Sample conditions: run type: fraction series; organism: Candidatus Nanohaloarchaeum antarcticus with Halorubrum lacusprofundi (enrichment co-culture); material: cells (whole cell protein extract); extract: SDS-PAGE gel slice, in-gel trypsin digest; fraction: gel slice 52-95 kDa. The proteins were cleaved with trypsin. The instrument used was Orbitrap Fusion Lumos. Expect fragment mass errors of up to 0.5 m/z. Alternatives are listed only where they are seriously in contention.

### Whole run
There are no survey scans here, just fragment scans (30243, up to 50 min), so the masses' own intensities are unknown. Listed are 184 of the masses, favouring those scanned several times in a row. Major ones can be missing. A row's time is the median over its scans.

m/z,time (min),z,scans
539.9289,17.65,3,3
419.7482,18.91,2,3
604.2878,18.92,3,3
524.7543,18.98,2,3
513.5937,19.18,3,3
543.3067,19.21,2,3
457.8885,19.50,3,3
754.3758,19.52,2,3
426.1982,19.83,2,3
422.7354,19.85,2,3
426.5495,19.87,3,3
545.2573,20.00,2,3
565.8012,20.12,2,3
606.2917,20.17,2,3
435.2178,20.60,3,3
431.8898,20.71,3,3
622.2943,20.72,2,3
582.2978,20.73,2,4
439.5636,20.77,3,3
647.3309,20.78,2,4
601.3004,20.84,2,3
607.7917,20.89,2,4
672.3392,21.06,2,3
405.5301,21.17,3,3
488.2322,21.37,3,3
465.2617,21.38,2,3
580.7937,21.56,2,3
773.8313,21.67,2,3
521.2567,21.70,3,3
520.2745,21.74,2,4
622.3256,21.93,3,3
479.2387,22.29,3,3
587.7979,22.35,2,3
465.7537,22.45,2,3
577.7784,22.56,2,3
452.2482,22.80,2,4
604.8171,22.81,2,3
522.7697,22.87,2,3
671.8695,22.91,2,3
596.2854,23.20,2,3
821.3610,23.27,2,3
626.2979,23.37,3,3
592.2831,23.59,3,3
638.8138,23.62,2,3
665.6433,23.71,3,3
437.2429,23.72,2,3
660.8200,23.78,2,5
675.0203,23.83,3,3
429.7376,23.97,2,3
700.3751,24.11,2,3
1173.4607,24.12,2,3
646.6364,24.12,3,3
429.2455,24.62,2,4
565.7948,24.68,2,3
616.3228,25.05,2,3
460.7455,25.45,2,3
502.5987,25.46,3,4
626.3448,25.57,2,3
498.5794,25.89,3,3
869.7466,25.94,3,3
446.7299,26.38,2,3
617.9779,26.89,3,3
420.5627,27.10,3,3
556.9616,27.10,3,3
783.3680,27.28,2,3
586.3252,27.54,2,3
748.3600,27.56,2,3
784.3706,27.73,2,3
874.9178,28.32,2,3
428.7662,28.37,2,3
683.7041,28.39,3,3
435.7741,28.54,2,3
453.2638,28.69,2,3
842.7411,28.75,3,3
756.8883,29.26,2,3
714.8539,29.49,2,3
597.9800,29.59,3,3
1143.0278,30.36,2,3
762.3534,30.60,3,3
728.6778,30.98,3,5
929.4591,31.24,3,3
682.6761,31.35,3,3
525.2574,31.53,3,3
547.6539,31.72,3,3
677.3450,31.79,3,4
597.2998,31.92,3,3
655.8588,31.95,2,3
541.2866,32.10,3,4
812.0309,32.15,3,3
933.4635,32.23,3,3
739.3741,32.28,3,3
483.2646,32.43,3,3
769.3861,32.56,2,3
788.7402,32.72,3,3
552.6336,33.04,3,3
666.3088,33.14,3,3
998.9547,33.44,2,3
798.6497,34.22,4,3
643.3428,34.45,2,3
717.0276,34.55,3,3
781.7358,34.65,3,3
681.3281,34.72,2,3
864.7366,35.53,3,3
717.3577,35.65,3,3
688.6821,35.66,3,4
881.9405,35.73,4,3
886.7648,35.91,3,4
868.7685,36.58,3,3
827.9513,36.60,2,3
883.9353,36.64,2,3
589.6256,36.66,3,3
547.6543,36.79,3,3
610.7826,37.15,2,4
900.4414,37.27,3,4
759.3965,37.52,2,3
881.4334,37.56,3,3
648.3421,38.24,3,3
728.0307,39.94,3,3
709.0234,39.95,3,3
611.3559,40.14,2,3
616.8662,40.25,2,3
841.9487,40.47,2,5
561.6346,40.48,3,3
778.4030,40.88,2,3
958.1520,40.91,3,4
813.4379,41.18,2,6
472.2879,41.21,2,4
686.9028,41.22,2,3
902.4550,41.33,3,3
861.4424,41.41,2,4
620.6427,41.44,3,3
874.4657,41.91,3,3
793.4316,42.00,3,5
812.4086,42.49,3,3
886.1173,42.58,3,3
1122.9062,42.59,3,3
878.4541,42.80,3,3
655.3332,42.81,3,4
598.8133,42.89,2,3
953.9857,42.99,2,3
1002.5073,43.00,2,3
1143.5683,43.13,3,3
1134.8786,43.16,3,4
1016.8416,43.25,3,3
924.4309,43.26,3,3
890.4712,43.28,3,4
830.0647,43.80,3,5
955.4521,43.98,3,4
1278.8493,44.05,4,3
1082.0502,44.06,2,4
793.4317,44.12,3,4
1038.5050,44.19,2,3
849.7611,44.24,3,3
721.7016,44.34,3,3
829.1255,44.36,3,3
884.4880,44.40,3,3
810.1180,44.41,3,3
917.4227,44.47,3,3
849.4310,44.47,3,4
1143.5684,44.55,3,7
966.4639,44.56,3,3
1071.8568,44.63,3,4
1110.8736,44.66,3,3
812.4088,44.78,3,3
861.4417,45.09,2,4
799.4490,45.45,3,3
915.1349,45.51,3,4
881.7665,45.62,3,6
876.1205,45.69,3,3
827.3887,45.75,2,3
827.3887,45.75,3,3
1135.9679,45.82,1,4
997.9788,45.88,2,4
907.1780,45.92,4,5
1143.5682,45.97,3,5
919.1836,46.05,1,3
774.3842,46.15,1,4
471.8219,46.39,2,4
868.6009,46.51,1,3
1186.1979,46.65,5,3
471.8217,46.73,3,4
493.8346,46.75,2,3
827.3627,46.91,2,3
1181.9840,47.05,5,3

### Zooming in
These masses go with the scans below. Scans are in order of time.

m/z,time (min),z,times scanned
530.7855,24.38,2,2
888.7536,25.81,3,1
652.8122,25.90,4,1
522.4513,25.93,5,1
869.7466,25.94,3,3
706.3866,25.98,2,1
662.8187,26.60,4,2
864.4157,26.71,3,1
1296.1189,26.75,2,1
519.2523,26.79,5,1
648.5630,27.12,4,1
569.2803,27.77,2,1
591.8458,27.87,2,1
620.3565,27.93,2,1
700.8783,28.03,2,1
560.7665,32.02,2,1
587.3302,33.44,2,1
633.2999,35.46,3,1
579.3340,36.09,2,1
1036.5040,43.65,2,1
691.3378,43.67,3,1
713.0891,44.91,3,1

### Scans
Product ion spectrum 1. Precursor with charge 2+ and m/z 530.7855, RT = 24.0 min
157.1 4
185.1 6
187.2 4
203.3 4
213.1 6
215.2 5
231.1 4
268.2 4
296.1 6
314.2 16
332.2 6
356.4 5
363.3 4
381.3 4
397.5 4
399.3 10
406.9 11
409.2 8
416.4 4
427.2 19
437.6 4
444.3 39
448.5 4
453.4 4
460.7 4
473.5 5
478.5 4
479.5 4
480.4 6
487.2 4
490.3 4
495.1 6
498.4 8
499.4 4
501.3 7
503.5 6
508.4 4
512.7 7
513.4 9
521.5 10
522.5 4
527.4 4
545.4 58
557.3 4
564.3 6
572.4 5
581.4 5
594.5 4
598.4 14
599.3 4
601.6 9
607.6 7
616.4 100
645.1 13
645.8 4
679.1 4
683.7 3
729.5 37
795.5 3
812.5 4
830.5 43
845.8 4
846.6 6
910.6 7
Candidates:
- ETTLATPATR	98%
Identified fragments: 616.4: y(6); 545.4: y(5); 830.5: y(8); 444.3: y(4); 729.5: y(7); 427.2: b(4)-H2O or y(4)-NH3; 314.2: b(3)-H2O; 598.4: y(6)-H2O; 406.9: y(8)-H2O 2+; 498.4: b(5)-H2O; 332.2: b(3); 213.1: b(2)-H2O; 231.1: b(2); 157.1: y(1)-H2O; 527.4: y(5)-H2O; 499.4: b(5)-H2O iso1; 812.5: y(8)-H2O

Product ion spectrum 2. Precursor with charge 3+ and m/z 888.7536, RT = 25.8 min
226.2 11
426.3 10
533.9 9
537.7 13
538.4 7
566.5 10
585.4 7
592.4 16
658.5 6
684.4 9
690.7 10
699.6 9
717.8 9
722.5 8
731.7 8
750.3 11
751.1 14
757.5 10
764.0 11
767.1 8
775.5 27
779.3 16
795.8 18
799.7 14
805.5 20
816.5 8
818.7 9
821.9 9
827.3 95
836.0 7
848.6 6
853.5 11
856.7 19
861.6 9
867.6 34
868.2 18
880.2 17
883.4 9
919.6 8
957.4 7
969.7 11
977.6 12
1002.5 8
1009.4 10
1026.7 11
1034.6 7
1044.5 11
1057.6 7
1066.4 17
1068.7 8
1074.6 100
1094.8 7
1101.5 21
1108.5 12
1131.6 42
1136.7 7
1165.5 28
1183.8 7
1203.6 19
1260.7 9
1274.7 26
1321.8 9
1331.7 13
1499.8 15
Candidates:
- TVEM[Oxidation]HHEE[Carbamidomethyl]VPKAEPGDNVGFNVR	50%
- TVEM[Oxidation]HHE[Carbamidomethyl]EVPKAEPGDNVGFNVR	25%
- TVEM[Oxidation]H[Carbamidomethyl]HEEVPKAEPGDNVGFNVR	5%
- TVEM[Oxidation]HH[Carbamidomethyl]EEVPKAEPGDNVGFNVR	5%
- something else	15%
The peaks do not settle the modification site.
Identified fragments, assuming the first: 1074.6: y(10); 1165.5: b(9); 1274.7: y(12); 805.5: y(7); 1203.6: y(11); 795.8: b(13) 2+; 1066.4: b(8); 779.3: y(20) 3+; 592.4: y(5); 1499.8: y(14); 977.6: y(9); 750.3: y(14) 2+; 533.9: b(8) 2+ or y(15) 3+; 722.5: b(12)-H2O 2+; 731.7: b(12) 2+; 1094.8: y(19) 2+; 1057.6: y(10)-NH3; 957.4: y(17) 2+

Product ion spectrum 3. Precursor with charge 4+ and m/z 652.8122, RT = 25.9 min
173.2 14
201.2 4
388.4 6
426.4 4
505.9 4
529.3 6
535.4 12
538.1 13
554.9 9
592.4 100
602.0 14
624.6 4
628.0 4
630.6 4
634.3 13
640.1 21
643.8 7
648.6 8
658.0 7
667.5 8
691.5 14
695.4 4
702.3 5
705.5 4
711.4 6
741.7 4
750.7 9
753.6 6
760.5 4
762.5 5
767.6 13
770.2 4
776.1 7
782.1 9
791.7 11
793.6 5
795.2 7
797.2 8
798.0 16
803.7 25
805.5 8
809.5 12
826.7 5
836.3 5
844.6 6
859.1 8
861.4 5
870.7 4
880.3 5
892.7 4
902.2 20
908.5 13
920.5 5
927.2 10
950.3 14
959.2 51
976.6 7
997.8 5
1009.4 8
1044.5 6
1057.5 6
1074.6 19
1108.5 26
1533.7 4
Candidates:
- TVEM[Oxidation]HHEEVPKAEPGDNVGFNVR as its M+1 isotope	98%
Identified fragments: 592.4: y(5); 959.2: b(17) 2+; 1108.5: b(9); 640.1: b(17) 3+; 902.2: b(16) 2+; 1074.6: y(10); 173.2: a(2); 691.5: y(6); 767.6: b(13) 2+; 538.1: y(10) 2+; 535.4: y(4); 750.7: y(14) 2+; 554.9: b(9) 2+; 805.5: y(7); 667.5: b(11) 2+; 1009.4: b(8); 844.6: b(15) 2+; 388.4: y(3); 920.5: y(8); 880.3: b(7); 997.8: y(18) 2+; 201.2: b(2); 1533.7: b(13); 741.7: y(14)-H2O 2+

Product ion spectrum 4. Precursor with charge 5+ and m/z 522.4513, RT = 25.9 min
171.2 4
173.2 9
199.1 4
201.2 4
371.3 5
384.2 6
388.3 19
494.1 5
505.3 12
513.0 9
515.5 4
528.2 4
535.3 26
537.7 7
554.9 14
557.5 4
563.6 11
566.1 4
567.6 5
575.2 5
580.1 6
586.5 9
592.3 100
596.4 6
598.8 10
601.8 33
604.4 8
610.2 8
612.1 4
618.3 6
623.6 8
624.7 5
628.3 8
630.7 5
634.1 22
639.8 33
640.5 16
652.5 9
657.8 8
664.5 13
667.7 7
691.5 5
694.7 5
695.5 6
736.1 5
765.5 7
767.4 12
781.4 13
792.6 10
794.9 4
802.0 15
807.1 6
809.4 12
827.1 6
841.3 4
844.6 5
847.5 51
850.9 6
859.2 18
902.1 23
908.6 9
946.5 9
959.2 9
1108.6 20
Candidates:
- TVEM[Oxidation]HHEEVPKAEPGDNVGFNVR as its M+1 isotope	98%
Identified fragments: 592.3: y(5); 639.8: b(17) 3+; 601.8: b(16) 3+; 535.3: y(4); 902.1: b(16) 2+; 1108.6: b(9); 388.3: y(3); 554.9: b(9) 2+; 505.3: b(8) 2+; 767.4: b(13) 2+; 563.6: b(15) 3+; 173.2: a(2); 959.2: b(17) 2+; 667.7: b(11) 2+; 596.4: b(5)-H2O; 371.3: y(3)-NH3; 691.5: y(6); 844.6: b(15) 2+; 201.2: b(2)

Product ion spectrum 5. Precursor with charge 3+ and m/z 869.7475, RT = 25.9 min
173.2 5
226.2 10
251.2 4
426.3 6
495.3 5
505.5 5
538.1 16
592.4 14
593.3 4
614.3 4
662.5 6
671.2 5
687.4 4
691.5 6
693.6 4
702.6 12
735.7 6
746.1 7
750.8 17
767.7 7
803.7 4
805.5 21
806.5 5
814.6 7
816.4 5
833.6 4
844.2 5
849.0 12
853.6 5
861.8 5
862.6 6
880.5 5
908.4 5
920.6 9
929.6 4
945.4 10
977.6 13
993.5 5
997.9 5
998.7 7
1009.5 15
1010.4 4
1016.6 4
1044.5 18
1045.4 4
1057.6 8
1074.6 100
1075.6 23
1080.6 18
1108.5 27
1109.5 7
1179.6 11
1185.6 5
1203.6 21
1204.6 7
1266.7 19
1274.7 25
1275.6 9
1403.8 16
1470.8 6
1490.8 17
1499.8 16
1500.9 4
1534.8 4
Candidates:
- TVEM[Oxidation]HHEEVPKAEPGDNVGFNVR	99%
Identified fragments: 1074.6: y(10); 1108.5: b(9); 1274.7: y(12); 1075.6: y(10) iso1; 805.5: y(7); 1203.6: y(11); 1080.6: a(9); 750.8: y(14) 2+; 1499.8: y(14); 538.1: y(10) 2+; 1009.5: b(8); 592.4: y(5); 977.6: y(9); 920.6: y(8); 1275.6: y(12) iso1; 1204.6: y(11) iso1; 1109.5: b(9) iso1; 767.7: b(13) 2+; 691.5: y(6); 880.5: b(7); 1185.6: y(11)-H2O; 505.5: b(8) 2+; 173.2: a(2); 806.5: y(7) iso1; 1010.4: b(8) iso1; 614.3: b(5); 1500.9: y(14) iso1

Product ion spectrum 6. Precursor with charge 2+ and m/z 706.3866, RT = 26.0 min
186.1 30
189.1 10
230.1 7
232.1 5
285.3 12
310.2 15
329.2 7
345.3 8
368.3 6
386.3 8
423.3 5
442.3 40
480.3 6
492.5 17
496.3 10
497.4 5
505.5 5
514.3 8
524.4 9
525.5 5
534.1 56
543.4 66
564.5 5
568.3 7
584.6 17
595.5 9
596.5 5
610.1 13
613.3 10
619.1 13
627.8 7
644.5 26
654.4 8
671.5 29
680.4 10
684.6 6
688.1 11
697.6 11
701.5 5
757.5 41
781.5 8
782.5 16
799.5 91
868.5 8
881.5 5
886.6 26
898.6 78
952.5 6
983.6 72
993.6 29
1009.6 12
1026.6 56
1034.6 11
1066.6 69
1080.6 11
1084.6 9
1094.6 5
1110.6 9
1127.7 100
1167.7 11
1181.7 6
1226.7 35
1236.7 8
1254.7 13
Candidates:
- GQVTQVQQTPLGR	99%
Identified fragments: 1127.7: y(10); 799.5: y(7); 898.6: y(8); 543.4: y(5); 1026.6: y(9); 442.3: y(4); 1226.7: y(11); 186.1: b(2); 671.5: y(6); 782.5: y(7)-NH3; 1009.6: y(9)-NH3; 285.3: b(3); 697.6: prec-H2O 2+; 613.3: b(6); 496.3: b(5)-H2O; 1110.6: y(10)-NH3; 514.3: b(5); 781.5: y(7)-H2O; 386.3: b(4); 654.4: y(6)-NH3; 345.3: y(3); 952.5: b(9)-H2O; 368.3: b(4)-H2O; 564.5: y(10) 2+; 232.1: y(2); 881.5: y(8)-NH3

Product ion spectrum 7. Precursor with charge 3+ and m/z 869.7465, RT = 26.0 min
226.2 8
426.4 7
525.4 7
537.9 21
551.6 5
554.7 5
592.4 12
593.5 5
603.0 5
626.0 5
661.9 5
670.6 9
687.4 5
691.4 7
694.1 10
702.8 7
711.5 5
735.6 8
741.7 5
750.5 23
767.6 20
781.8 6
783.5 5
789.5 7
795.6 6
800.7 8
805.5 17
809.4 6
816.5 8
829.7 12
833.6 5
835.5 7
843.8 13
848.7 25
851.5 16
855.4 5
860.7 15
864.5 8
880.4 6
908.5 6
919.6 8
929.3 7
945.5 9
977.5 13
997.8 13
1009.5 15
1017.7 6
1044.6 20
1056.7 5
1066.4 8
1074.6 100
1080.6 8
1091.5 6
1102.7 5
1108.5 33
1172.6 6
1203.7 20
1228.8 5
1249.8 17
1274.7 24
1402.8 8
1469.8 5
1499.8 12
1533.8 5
Same precursor as scan 5 and at about the same time. Recurring here: that scan's y(7), y(9), y(10), y(10) 2+, y(11), y(12), y(14) and y(14) 2+.
Candidates:
- TVEM[Oxidation]HHEEVPKAEPGDNVGFNVR	99%
Identified fragments: 1074.6: y(10); 1108.5: b(9); 1274.7: y(12); 750.5: y(14) 2+; 537.9: y(10) 2+; 767.6: b(13) 2+; 1203.7: y(11); 805.5: y(7); 1009.5: b(8); 977.5: y(9); 997.8: y(18) 2+; 1499.8: y(14); 592.4: y(5); 694.1: b(12)-H2O 2+; 1080.6: a(9); 1402.8: y(13); 864.5: y(16) 2+; 1066.4: y(19) 2+; 702.8: b(12) 2+; 929.3: y(17) 2+; 691.4: y(6); 880.4: b(7); 1056.7: y(10)-H2O; 1533.8: b(13)

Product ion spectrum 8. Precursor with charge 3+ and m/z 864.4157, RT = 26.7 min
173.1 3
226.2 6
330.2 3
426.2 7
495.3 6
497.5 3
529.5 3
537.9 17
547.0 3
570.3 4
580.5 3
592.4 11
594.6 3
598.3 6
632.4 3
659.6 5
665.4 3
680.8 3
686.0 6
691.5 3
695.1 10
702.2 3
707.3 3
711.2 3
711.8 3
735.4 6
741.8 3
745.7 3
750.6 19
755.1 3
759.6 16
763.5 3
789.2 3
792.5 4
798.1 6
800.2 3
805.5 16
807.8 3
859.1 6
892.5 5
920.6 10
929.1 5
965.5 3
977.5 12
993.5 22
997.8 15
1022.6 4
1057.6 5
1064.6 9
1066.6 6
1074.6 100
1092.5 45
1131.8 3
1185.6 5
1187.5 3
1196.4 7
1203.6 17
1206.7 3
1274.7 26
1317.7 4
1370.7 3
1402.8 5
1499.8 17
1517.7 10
Relative to scan 7, this peptide measures about 15.99 Da lighter. The peaks in common include that scan's y(9), y(10), y(11), y(12), y(13), y(14), y(17) 2+ and y(18) 2+. Shifted by that mass, divided by the ion's charge: scan 7's b(8) to 993.5, b(9) to 1092.5, b(12) 2+ to 695.1, b(13) to 1517.7, b(13) 2+ to 759.6.
Candidates:
- TVEMHHEEVPKAEPGDNVGFNVR	99%
Identified fragments: 1074.6: y(10); 1092.5: b(9); 1274.7: y(12); 993.5: b(8); 750.6: y(14) 2+ or b(13)-H2O 2+; 1499.8: y(14); 1203.6: y(11); 537.9: y(10) 2+ or b(9)-H2O 2+; 759.6: b(13) 2+; 805.5: y(7); 997.8: y(18) 2+; 977.5: y(9); 592.4: y(5); 1517.7: b(13); 920.6: y(8); 695.1: b(12) 2+; 1196.4: y(21) 2+; 598.3: b(5); 735.4: b(6); 1402.8: y(13); 929.1: y(17) 2+; 1185.6: y(11)-H2O; 570.3: a(5); 1317.7: b(11); 1370.7: b(12)-H2O; 1131.8: y(20) 2+; 173.1: a(2); 691.5: y(6); 497.5: b(8) 2+; 965.5: a(8); 547.0: b(9) 2+; 800.2: y(15) 2+; 330.2: b(3)

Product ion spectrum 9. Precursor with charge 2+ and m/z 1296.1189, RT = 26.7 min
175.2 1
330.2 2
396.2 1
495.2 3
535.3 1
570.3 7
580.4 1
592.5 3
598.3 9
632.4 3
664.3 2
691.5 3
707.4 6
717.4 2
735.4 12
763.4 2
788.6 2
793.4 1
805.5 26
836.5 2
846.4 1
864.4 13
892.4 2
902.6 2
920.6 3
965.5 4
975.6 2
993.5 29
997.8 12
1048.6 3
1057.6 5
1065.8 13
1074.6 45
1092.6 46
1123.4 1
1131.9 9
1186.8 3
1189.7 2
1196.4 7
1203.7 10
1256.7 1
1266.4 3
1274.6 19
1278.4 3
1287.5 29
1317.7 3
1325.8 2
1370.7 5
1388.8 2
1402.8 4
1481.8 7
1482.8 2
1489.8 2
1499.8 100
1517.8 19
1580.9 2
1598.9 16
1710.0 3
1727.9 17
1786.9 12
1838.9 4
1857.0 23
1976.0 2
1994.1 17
Same neutral mass as scan 8, at another charge and at about the same time. The peaks in common include that scan's y(10), y(11), y(12), y(13), y(14), y(18) 2+, y(20) 2+ and y(21) 2+.
Candidates:
- TVEMHHEEVPKAEPGDNVGFNVR	99%
Identified fragments: 1499.8: y(14); 1092.6: b(9); 1074.6: y(10); 1287.5: prec-H2O 2+; 993.5: b(8); 805.5: y(7); 1857.0: y(17); 1517.8: b(13); 1274.6: y(12); 1727.9: y(16); 1994.1: y(18); 1598.9: y(15); 1065.8: y(19) 2+; 864.4: b(7); 997.8: y(18) 2+; 735.4: b(6); 1786.9: b(16); 1203.7: y(11); 598.3: b(5); 1131.9: y(20) 2+; 1481.8: y(14)-H2O; 570.3: a(5); 1196.4: y(21) 2+; 707.4: a(6); 1370.7: b(12)-H2O; 1057.6: y(10)-NH3; 1838.9: y(17)-H2O; 1402.8: y(13); 965.5: a(8); 1317.7: b(11); 920.6: y(8); 1710.0: y(16)-H2O; 691.5: y(6); 592.5: y(5); 1189.7: b(10); 717.4: b(6)-H2O; 1388.8: b(12); 836.5: a(7); 975.6: b(8)-H2O; 1580.9: y(15)-H2O; 1976.0: y(18)-H2O; 902.6: y(8)-H2O; 846.4: b(7)-H2O; 535.3: y(4); 1256.7: y(12)-H2O; 580.4: b(5)-H2O; 175.2: y(1)

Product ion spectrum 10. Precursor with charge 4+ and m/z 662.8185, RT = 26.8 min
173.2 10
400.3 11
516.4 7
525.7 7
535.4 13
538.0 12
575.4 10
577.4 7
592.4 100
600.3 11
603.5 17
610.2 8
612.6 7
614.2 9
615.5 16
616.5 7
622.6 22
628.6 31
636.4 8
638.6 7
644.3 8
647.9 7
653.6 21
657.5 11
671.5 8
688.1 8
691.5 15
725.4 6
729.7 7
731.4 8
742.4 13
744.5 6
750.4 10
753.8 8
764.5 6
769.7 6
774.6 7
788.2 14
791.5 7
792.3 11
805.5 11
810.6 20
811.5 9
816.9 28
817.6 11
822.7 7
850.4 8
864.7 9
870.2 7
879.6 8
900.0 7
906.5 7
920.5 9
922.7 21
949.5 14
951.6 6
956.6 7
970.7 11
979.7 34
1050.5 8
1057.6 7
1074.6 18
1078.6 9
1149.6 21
Candidates:
- TVEMH[Carbamidomethyl]HEEVPKAEPGDNVGFNVR	20%
- TVEMHH[Carbamidomethyl]EEVPKAEPGDNVGFNVR	20%
- TVEM[Carbamidomethyl]HHEEVPKAEPGDNVGFNVR	10%
- [Carbamidomethyl]-TVEMHHEEVPKAEPGDNVGFNVR	10%
- something else	40%
The peaks do not settle the modification site.
Identified fragments, assuming the first: 592.4: y(5); 979.7: b(17) 2+; 816.9: y(21) 3+; 653.6: b(17) 3+; 1149.6: b(9); 922.7: b(16) 2+; 1074.6: y(10); 691.5: y(6); 788.2: b(13) 2+; 535.4: y(4); 538.0: y(10) 2+; 792.3: b(6); 970.7: b(17)-H2O 2+; 805.5: y(7); 575.4: b(9) 2+ or y(5)-NH3; 173.2: a(2); 750.4: y(14) 2+; 920.5: y(8); 864.7: y(16) 2+; 688.1: b(11) 2+; 1050.5: b(8)

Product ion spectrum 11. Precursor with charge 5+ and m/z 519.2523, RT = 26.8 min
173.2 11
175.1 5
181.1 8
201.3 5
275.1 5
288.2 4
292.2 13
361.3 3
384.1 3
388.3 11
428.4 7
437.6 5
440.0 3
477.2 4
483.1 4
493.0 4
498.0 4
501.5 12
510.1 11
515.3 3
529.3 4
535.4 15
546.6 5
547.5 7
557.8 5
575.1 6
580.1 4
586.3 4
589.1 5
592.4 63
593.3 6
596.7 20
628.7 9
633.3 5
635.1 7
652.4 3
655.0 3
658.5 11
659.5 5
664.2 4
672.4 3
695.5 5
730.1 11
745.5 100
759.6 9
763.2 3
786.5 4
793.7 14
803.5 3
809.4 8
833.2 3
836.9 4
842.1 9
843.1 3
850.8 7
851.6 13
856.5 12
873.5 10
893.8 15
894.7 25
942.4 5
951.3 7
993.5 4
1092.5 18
Candidates:
- TVEMHHEEVPKAEPGDNVGFNVR as its M+1 isotope	99%
Identified fragments: 592.4: y(5); 596.7: b(16) 3+; 1092.5: b(9); 893.8: b(16) 2+; 535.4: y(4); 388.3: y(3); 173.2: a(2); 759.6: b(13) 2+; 593.3: y(5) iso1; 175.1: y(1); 201.3: b(2); 993.5: b(8)

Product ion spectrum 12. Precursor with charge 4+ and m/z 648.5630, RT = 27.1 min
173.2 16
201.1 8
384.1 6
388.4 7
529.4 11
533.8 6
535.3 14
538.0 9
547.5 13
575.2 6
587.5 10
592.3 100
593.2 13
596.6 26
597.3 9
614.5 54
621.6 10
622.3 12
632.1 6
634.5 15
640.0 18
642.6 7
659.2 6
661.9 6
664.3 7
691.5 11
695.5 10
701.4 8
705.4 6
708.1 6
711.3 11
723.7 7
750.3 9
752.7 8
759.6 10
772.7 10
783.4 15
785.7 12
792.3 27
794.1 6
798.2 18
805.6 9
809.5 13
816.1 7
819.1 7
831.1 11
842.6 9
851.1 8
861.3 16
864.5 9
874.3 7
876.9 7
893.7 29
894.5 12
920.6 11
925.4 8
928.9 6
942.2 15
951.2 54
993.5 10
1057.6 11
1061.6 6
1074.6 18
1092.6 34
Same neutral mass as scan 9, at another charge and at about the same time. The peaks in common include that scan's b(8), b(9), y(4), y(5), y(6), y(7), y(8) and y(10).
Candidates:
- TVEMHHEEVPKAEPGDNVGFNVR	99%
Identified fragments: 592.3: y(5); 951.2: b(17) 2+; 1092.6: b(9); 596.6: b(16) 3+; 1074.6: y(10); 173.2: a(2); 942.2: b(17)-H2O 2+; 535.3: y(4); 593.2: y(5) iso1; 691.5: y(6); 920.6: y(8); 831.1: y(22) 3+; 711.3: y(19) 3+; 759.6: b(13) 2+; 993.5: b(8); 538.0: y(10) 2+ or b(9)-H2O 2+; 864.5: b(7) or y(16) 2+; 805.6: y(7); 201.1: b(2); 388.4: y(3)

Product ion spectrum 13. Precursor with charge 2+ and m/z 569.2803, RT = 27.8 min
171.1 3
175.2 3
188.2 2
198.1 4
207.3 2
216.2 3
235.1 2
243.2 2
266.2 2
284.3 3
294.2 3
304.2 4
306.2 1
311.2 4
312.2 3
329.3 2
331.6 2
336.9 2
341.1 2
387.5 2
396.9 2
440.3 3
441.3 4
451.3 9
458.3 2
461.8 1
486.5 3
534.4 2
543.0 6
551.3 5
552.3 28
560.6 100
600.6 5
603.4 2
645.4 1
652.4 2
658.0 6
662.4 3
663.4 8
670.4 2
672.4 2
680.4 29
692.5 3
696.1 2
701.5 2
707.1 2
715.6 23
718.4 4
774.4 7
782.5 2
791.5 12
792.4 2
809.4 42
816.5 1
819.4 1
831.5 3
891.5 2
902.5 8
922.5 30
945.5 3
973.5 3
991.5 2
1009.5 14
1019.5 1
Candidates:
- QSIEQTFER	99%
Identified fragments: 560.6: prec-H2O 2+; 809.4: y(6); 922.5: y(7); 680.4: y(5); 552.3: y(4); 1009.5: y(8); 791.5: y(6)-H2O; 451.3: y(3); 663.4: y(5)-NH3; 304.2: y(2); 311.2: b(3)-H2O; 198.1: b(2)-H2O; 441.3: b(4)-NH3; 175.2: y(1); 662.4: y(5)-H2O; 945.5: b(8)-H2O; 216.2: b(2); 440.3: b(4)-H2O; 991.5: y(8)-H2O; 670.4: b(6)-NH3; 534.4: y(4)-H2O; 458.3: b(4)

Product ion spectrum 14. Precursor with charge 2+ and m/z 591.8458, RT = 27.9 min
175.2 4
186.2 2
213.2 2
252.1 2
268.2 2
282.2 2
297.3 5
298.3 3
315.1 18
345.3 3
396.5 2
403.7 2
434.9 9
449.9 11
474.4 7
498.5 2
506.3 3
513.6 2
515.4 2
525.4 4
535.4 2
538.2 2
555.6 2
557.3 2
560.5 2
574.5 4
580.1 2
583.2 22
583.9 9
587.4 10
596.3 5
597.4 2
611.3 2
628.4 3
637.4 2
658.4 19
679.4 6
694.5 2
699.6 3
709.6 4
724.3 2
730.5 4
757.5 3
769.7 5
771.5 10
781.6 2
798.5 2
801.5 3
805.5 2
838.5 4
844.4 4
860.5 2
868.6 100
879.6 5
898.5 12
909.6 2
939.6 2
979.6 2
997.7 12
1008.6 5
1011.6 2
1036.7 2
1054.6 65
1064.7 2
Candidates:
- KGEPLAIEAVR	99%
Identified fragments: 868.6: y(8); 1054.6: y(10); 583.2: prec-H2O 2+; 658.4: y(6); 315.1: b(3); 997.7: y(9); 771.5: y(7); 587.4: y(5); 434.9: y(8) 2+; 474.4: y(4); 297.3: b(3)-H2O; 1008.6: b(10); 596.3: b(6); 525.4: b(5); 838.5: b(8); 175.2: y(1); 709.6: b(7); 345.3: y(3); 1036.7: y(10)-H2O; 909.6: b(9); 597.4: b(6) iso1

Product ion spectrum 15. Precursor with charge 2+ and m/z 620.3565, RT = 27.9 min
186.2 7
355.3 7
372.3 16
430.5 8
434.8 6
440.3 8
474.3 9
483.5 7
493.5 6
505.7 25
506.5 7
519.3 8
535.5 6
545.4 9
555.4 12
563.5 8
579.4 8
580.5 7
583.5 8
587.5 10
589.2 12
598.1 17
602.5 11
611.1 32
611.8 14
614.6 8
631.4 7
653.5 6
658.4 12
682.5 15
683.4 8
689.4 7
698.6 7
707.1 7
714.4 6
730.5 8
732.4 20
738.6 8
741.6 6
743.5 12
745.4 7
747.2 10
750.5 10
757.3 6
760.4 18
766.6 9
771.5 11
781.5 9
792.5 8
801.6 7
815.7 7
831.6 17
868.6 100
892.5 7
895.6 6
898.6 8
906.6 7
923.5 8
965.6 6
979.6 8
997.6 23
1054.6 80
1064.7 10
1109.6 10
Relative to scan 14, this peptide measures about 57.02 Da heavier. Shared peaks include scan 14's y(4), y(5), y(6), y(7), y(8), y(8) 2+, y(9) and y(10). Moved by the same mass: scan 14's b(3) to 372.3, b(6) to 653.5, b(7) to 766.6, b(8) to 895.6.
Candidates:
- K[Carbamidomethyl]GEPLAIEAVR	50%
- [Carbamidomethyl]-KGEPLAIEAVR	35%
The peaks do not settle the modification site.
Identified fragments, assuming the first: 868.6: y(8); 1054.6: y(10); 611.1: prec-H2O 2+; 997.6: y(9); 372.3: b(3); 658.4: y(6); 771.5: y(7); 587.5: y(5); 766.6: b(7); 474.3: y(4); 979.6: y(9)-H2O; 355.3: b(3)-NH3; 895.6: b(8); 653.5: b(6); 434.8: y(8) 2+

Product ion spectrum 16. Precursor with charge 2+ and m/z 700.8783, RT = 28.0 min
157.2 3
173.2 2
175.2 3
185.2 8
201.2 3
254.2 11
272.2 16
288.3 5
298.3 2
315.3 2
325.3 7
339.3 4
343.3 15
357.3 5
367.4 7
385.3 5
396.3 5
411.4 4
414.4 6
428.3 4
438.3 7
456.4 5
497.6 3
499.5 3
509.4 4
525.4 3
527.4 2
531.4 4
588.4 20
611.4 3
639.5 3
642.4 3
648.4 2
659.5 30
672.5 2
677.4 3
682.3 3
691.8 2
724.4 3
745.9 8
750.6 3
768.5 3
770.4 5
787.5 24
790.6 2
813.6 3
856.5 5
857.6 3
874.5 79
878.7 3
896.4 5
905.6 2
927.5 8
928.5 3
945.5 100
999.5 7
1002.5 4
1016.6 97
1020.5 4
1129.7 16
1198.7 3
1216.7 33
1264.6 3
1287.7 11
Candidates:
- IASLAASQAGNELR	99%
Identified fragments: 945.5: y(9); 1016.6: y(10); 874.5: y(8); 1216.7: y(12); 659.5: y(6); 787.5: y(7); 588.4: y(5); 1129.7: y(11); 272.2: b(3); 254.2: b(3)-H2O; 1287.7: y(13); 927.5: y(9)-H2O; 185.2: b(2); 367.4: b(4)-H2O; 999.5: y(10)-NH3; 438.3: b(5)-H2O; 456.4: b(5); 856.5: y(8)-H2O; 357.3: a(4); 770.4: y(7)-NH3; 288.3: y(2); 428.3: a(5); 531.4: y(4); 509.4: b(6)-H2O; 813.6: b(9); 175.2: y(1); 724.4: b(8)-H2O; 499.5: a(6); 642.4: y(6)-NH3; 527.4: b(6)

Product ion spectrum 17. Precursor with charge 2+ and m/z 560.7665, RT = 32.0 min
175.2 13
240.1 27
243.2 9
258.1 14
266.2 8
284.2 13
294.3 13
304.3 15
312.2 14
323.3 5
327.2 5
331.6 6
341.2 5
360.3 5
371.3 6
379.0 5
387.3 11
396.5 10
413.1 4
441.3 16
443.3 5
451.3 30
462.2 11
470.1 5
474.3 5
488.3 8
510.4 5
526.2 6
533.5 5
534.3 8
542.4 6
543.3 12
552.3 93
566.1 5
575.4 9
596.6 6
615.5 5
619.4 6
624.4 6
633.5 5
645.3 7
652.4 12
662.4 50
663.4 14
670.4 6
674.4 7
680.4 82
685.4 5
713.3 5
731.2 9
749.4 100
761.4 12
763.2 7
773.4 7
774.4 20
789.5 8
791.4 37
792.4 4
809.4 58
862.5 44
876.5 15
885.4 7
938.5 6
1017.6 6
Compared with scan 13, the neutral mass is about 17.03 Da lighter. Recurring here: scan 13's y(1), y(2), y(3), y(4), y(5) and y(6). Shifted by that mass: that scan's b(4) to 441.3.
Candidates:
- [Gln->pyro-Glu]-QSIEQTFER	99%
Identified fragments: 552.3: y(4); 680.4: y(5); 809.4: y(6); 451.3: y(3); 441.3: b(4); 304.3: y(2); 312.2: b(3); 284.2: a(3); 175.2: y(1); 294.3: b(3)-H2O; 534.3: y(4)-H2O; 670.4: b(6)

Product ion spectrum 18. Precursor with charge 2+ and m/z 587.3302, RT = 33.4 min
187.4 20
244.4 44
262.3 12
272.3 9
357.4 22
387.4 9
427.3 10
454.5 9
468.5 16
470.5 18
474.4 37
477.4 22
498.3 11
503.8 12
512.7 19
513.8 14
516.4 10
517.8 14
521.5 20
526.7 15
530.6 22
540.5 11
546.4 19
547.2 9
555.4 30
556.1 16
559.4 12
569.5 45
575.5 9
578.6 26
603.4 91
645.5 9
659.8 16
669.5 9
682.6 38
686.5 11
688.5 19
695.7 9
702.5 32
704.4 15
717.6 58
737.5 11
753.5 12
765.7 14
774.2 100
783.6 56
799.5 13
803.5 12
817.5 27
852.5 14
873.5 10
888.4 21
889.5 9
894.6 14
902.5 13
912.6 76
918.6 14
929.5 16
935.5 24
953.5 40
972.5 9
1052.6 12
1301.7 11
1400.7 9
Candidates:
- GGM[Oxidation]ETLVLLPK	99%
Identified fragments: 912.6: y(8); 783.6: y(7); 569.5: y(5); 244.4: y(2); 682.6: y(6); 817.5: b(8); 578.6: prec-H2O 2+; 530.6: y(9) 2+; 357.4: y(3); 470.5: y(4); 704.4: b(7); 765.7: y(7)-H2O; 799.5: b(8)-H2O; 262.3: b(3); 686.5: b(7)-H2O

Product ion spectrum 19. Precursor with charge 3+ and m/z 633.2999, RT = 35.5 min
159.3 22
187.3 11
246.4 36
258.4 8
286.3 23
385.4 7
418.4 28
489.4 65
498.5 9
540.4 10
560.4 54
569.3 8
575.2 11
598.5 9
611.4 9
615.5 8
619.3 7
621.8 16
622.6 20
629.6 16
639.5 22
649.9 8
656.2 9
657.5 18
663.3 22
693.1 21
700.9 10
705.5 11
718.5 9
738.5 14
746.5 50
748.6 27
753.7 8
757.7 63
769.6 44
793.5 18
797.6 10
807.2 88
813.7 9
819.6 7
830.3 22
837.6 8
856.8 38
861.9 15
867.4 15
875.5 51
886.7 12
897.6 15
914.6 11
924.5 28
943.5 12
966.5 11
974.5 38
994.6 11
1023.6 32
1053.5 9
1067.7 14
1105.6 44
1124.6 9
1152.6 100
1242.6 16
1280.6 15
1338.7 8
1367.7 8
Candidates:
- ADVVEAAHMVEWAAGDAR	99%
Identified fragments: 1152.6: b(11); 807.2: y(15) 2+; 489.4: y(5); 757.7: y(14) 2+; 560.4: y(6); 875.5: y(8); 746.5: y(7); 1105.6: y(10); 769.6: b(15) 2+; 974.5: y(9); 856.8: y(16) 2+; 246.4: y(2); 1023.6: b(10); 924.5: b(9); 418.4: y(4); 748.6: y(14)-H2O 2+; 286.3: b(3); 159.3: imm. W; 693.1: y(13) 2+; 657.5: y(12) 2+; 793.5: b(8); 1242.6: y(11); 621.8: y(11) 2+; 705.5: b(13) 2+; 1338.7: b(12); 385.4: b(4)

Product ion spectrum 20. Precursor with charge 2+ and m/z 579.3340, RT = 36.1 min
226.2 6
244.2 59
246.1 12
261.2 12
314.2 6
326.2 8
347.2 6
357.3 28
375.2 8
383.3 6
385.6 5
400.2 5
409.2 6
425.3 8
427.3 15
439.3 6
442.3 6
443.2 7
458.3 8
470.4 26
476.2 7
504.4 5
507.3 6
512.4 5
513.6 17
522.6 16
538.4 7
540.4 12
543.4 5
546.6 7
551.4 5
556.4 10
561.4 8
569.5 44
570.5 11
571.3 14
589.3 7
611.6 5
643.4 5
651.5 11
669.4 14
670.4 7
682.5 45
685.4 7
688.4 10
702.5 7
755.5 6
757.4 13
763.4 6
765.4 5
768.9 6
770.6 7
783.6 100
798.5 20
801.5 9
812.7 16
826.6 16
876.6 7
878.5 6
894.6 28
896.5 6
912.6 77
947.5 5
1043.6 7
Compared with scan 18, the neutral mass is about 15.99 Da lighter. The peaks in common include that scan's y(2), y(3), y(4), y(5), y(6), y(7) and y(8). Shifted by that mass, divided by the ion's charge: that scan's b(3) to 246.1, b(7) to 688.4, b(8) to 801.5, y(9) 2+ to 522.6.
Candidates:
- GGMETLVLLPK	99%
Identified fragments: 783.6: y(7); 912.6: y(8); 244.2: y(2); 682.5: y(6); 569.5: y(5); 357.3: y(3); 894.6: y(8)-H2O; 470.4: y(4); 513.6: y(9)-H2O 2+; 522.6: y(9) 2+; 571.3: b(6)-H2O; 246.1: b(3); 688.4: b(7); 801.5: b(8); 458.3: b(5)-H2O; 375.2: b(4); 476.2: b(5); 589.3: b(6); 1043.6: y(9); 347.2: a(4); 896.5: b(9)-H2O; 226.2: y(2)-H2O

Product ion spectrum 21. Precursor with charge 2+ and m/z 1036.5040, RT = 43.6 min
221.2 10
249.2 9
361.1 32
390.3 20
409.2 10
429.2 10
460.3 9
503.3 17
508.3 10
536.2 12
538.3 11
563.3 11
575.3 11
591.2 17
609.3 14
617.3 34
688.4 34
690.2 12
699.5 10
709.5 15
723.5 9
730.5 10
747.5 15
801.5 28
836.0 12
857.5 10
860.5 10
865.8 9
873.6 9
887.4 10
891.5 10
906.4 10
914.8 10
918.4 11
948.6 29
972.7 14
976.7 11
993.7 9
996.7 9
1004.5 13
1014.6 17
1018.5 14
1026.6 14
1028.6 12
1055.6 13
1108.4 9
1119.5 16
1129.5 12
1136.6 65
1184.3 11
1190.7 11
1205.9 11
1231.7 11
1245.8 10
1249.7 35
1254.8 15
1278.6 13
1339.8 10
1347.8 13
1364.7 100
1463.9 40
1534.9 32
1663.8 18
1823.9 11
Candidates:
- TFC[Carbamidomethyl]EAVDLTSFLANIGDAK	99%
Identified fragments: 1364.7: y(13); 1136.6: y(11); 1463.9: y(14); 1249.7: y(12); 688.4: y(7); 617.3: y(6); 1534.9: y(15); 948.6: y(9); 801.5: y(8); 390.3: y(4); 1663.8: y(16); 591.2: b(5)-H2O; 503.3: y(5); 1018.5: y(10)-NH3; 609.3: b(5); 690.2: b(6)-H2O; 1823.9: y(17); 918.4: b(8)-H2O; 1231.7: y(12)-H2O; 538.3: b(4); 221.2: a(2); 409.2: b(3); 249.2: b(2)

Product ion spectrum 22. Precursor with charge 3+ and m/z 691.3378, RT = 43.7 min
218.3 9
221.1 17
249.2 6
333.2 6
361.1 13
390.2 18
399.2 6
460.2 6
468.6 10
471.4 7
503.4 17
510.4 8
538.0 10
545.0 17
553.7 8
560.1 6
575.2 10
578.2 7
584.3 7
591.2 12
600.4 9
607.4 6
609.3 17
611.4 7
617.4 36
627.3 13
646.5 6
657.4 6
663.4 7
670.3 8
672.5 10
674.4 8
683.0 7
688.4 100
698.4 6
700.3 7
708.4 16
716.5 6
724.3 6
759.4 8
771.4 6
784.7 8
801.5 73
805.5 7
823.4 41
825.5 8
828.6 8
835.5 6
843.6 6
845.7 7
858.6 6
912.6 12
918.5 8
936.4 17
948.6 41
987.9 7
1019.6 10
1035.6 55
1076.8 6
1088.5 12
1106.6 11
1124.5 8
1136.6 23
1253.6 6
The same neutral mass as scan 21, at another charge and at about the same time. Shared peaks include that scan's b(5), y(4), y(5), y(6), y(7), y(8), y(9) and y(11).
Candidates:
- TFC[Carbamidomethyl]EAVDLTSFLANIGDAK	99%
Identified fragments: 688.4: y(7); 801.5: y(8); 1035.6: y(10); 948.6: y(9); 823.4: b(7); 617.4: y(6); 1136.6: y(11); 390.2: y(4); 503.4: y(5); 936.4: b(8); 221.1: a(2); 609.3: b(5); 708.4: b(6); 627.3: b(11)-H2O 2+; 912.6: y(17) 2+; 591.2: b(5)-H2O; 1106.6: b(10)-H2O; 1019.6: b(9)-H2O; 600.4: y(6)-NH3; 218.3: y(2); 759.4: y(15)-NH3 2+ or y(15)-H2O 2+; 918.5: b(8)-H2O; 670.3: y(7)-H2O; 1124.5: b(10); 683.0: y(13) 2+; 1253.6: b(11)-H2O; 333.2: y(3); 249.2: b(2)

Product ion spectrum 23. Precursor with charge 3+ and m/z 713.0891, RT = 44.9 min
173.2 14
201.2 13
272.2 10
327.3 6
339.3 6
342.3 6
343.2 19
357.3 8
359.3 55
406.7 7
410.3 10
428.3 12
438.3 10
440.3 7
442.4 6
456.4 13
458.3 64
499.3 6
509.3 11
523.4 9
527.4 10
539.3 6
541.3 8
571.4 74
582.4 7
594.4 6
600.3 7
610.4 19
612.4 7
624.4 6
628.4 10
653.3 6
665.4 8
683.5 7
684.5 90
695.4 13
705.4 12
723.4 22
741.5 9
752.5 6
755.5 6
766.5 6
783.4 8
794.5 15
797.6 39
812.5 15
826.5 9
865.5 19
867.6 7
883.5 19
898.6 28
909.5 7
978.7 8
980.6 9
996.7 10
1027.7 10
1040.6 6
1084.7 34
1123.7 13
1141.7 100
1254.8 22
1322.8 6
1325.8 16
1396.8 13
Candidates:
- TVAAIATIAAIGGETLILVPSR	99%
Identified fragments: 1141.7: y(11); 684.5: y(6); 571.4: y(5); 458.3: y(4); 359.3: y(3); 797.6: y(7); 1084.7: y(10); 898.6: y(8); 723.4: b(8)-H2O; 1254.8: y(12); 343.2: b(4); 865.5: b(10)-H2O; 883.5: b(10); 610.4: b(7)-H2O; 1325.8: y(13); 794.5: b(9)-H2O; 812.5: b(9); 173.2: a(2); 1123.7: y(11)-H2O; 201.2: b(2); 1396.8: y(14); 456.4: b(5); 428.3: a(5); 509.3: b(6)-H2O; 527.4: b(6); 1027.7: y(9); 996.7: b(11); 438.3: b(5)-H2O; 272.2: b(3); 628.4: b(7); 741.5: b(8); 978.7: b(11)-H2O; 440.3: y(4)-H2O; 406.7: b(9) 2+; 342.3: y(3)-NH3; 755.5: y(15) 2+; 1322.8: b(15)-H2O

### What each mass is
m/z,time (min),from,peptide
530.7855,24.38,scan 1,ETTLATPATR
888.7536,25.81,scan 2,TVEM[Oxidation]HHEE[Carbamidomethyl]VPKAEPGDNVGFNVR (site uncertain)
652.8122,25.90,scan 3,TVEM[Oxidation]HHEEVPKAEPGDNVGFNVR as its M+1 isotope
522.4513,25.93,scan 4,TVEM[Oxidation]HHEEVPKAEPGDNVGFNVR as its M+1 isotope
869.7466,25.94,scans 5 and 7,TVEM[Oxidation]HHEEVPKAEPGDNVGFNVR
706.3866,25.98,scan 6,GQVTQVQQTPLGR
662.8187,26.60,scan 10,TVEMH[Carbamidomethyl]HEEVPKAEPGDNVGFNVR (only a guess)
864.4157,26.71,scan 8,TVEMHHEEVPKAEPGDNVGFNVR
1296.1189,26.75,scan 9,TVEMHHEEVPKAEPGDNVGFNVR
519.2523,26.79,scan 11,TVEMHHEEVPKAEPGDNVGFNVR as its M+1 isotope
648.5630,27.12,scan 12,TVEMHHEEVPKAEPGDNVGFNVR
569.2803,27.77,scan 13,QSIEQTFER
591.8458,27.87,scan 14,KGEPLAIEAVR
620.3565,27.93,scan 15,K[Carbamidomethyl]GEPLAIEAVR (site uncertain)
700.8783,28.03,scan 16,IASLAASQAGNELR
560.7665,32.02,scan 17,[Gln->pyro-Glu]-QSIEQTFER
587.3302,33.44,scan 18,GGM[Oxidation]ETLVLLPK
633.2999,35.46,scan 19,ADVVEAAHMVEWAAGDAR
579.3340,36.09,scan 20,GGMETLVLLPK
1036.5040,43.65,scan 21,TFC[Carbamidomethyl]EAVDLTSFLANIGDAK
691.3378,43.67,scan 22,TFC[Carbamidomethyl]EAVDLTSFLANIGDAK
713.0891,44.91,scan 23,TVAAIATIAAIGGETLILVPSR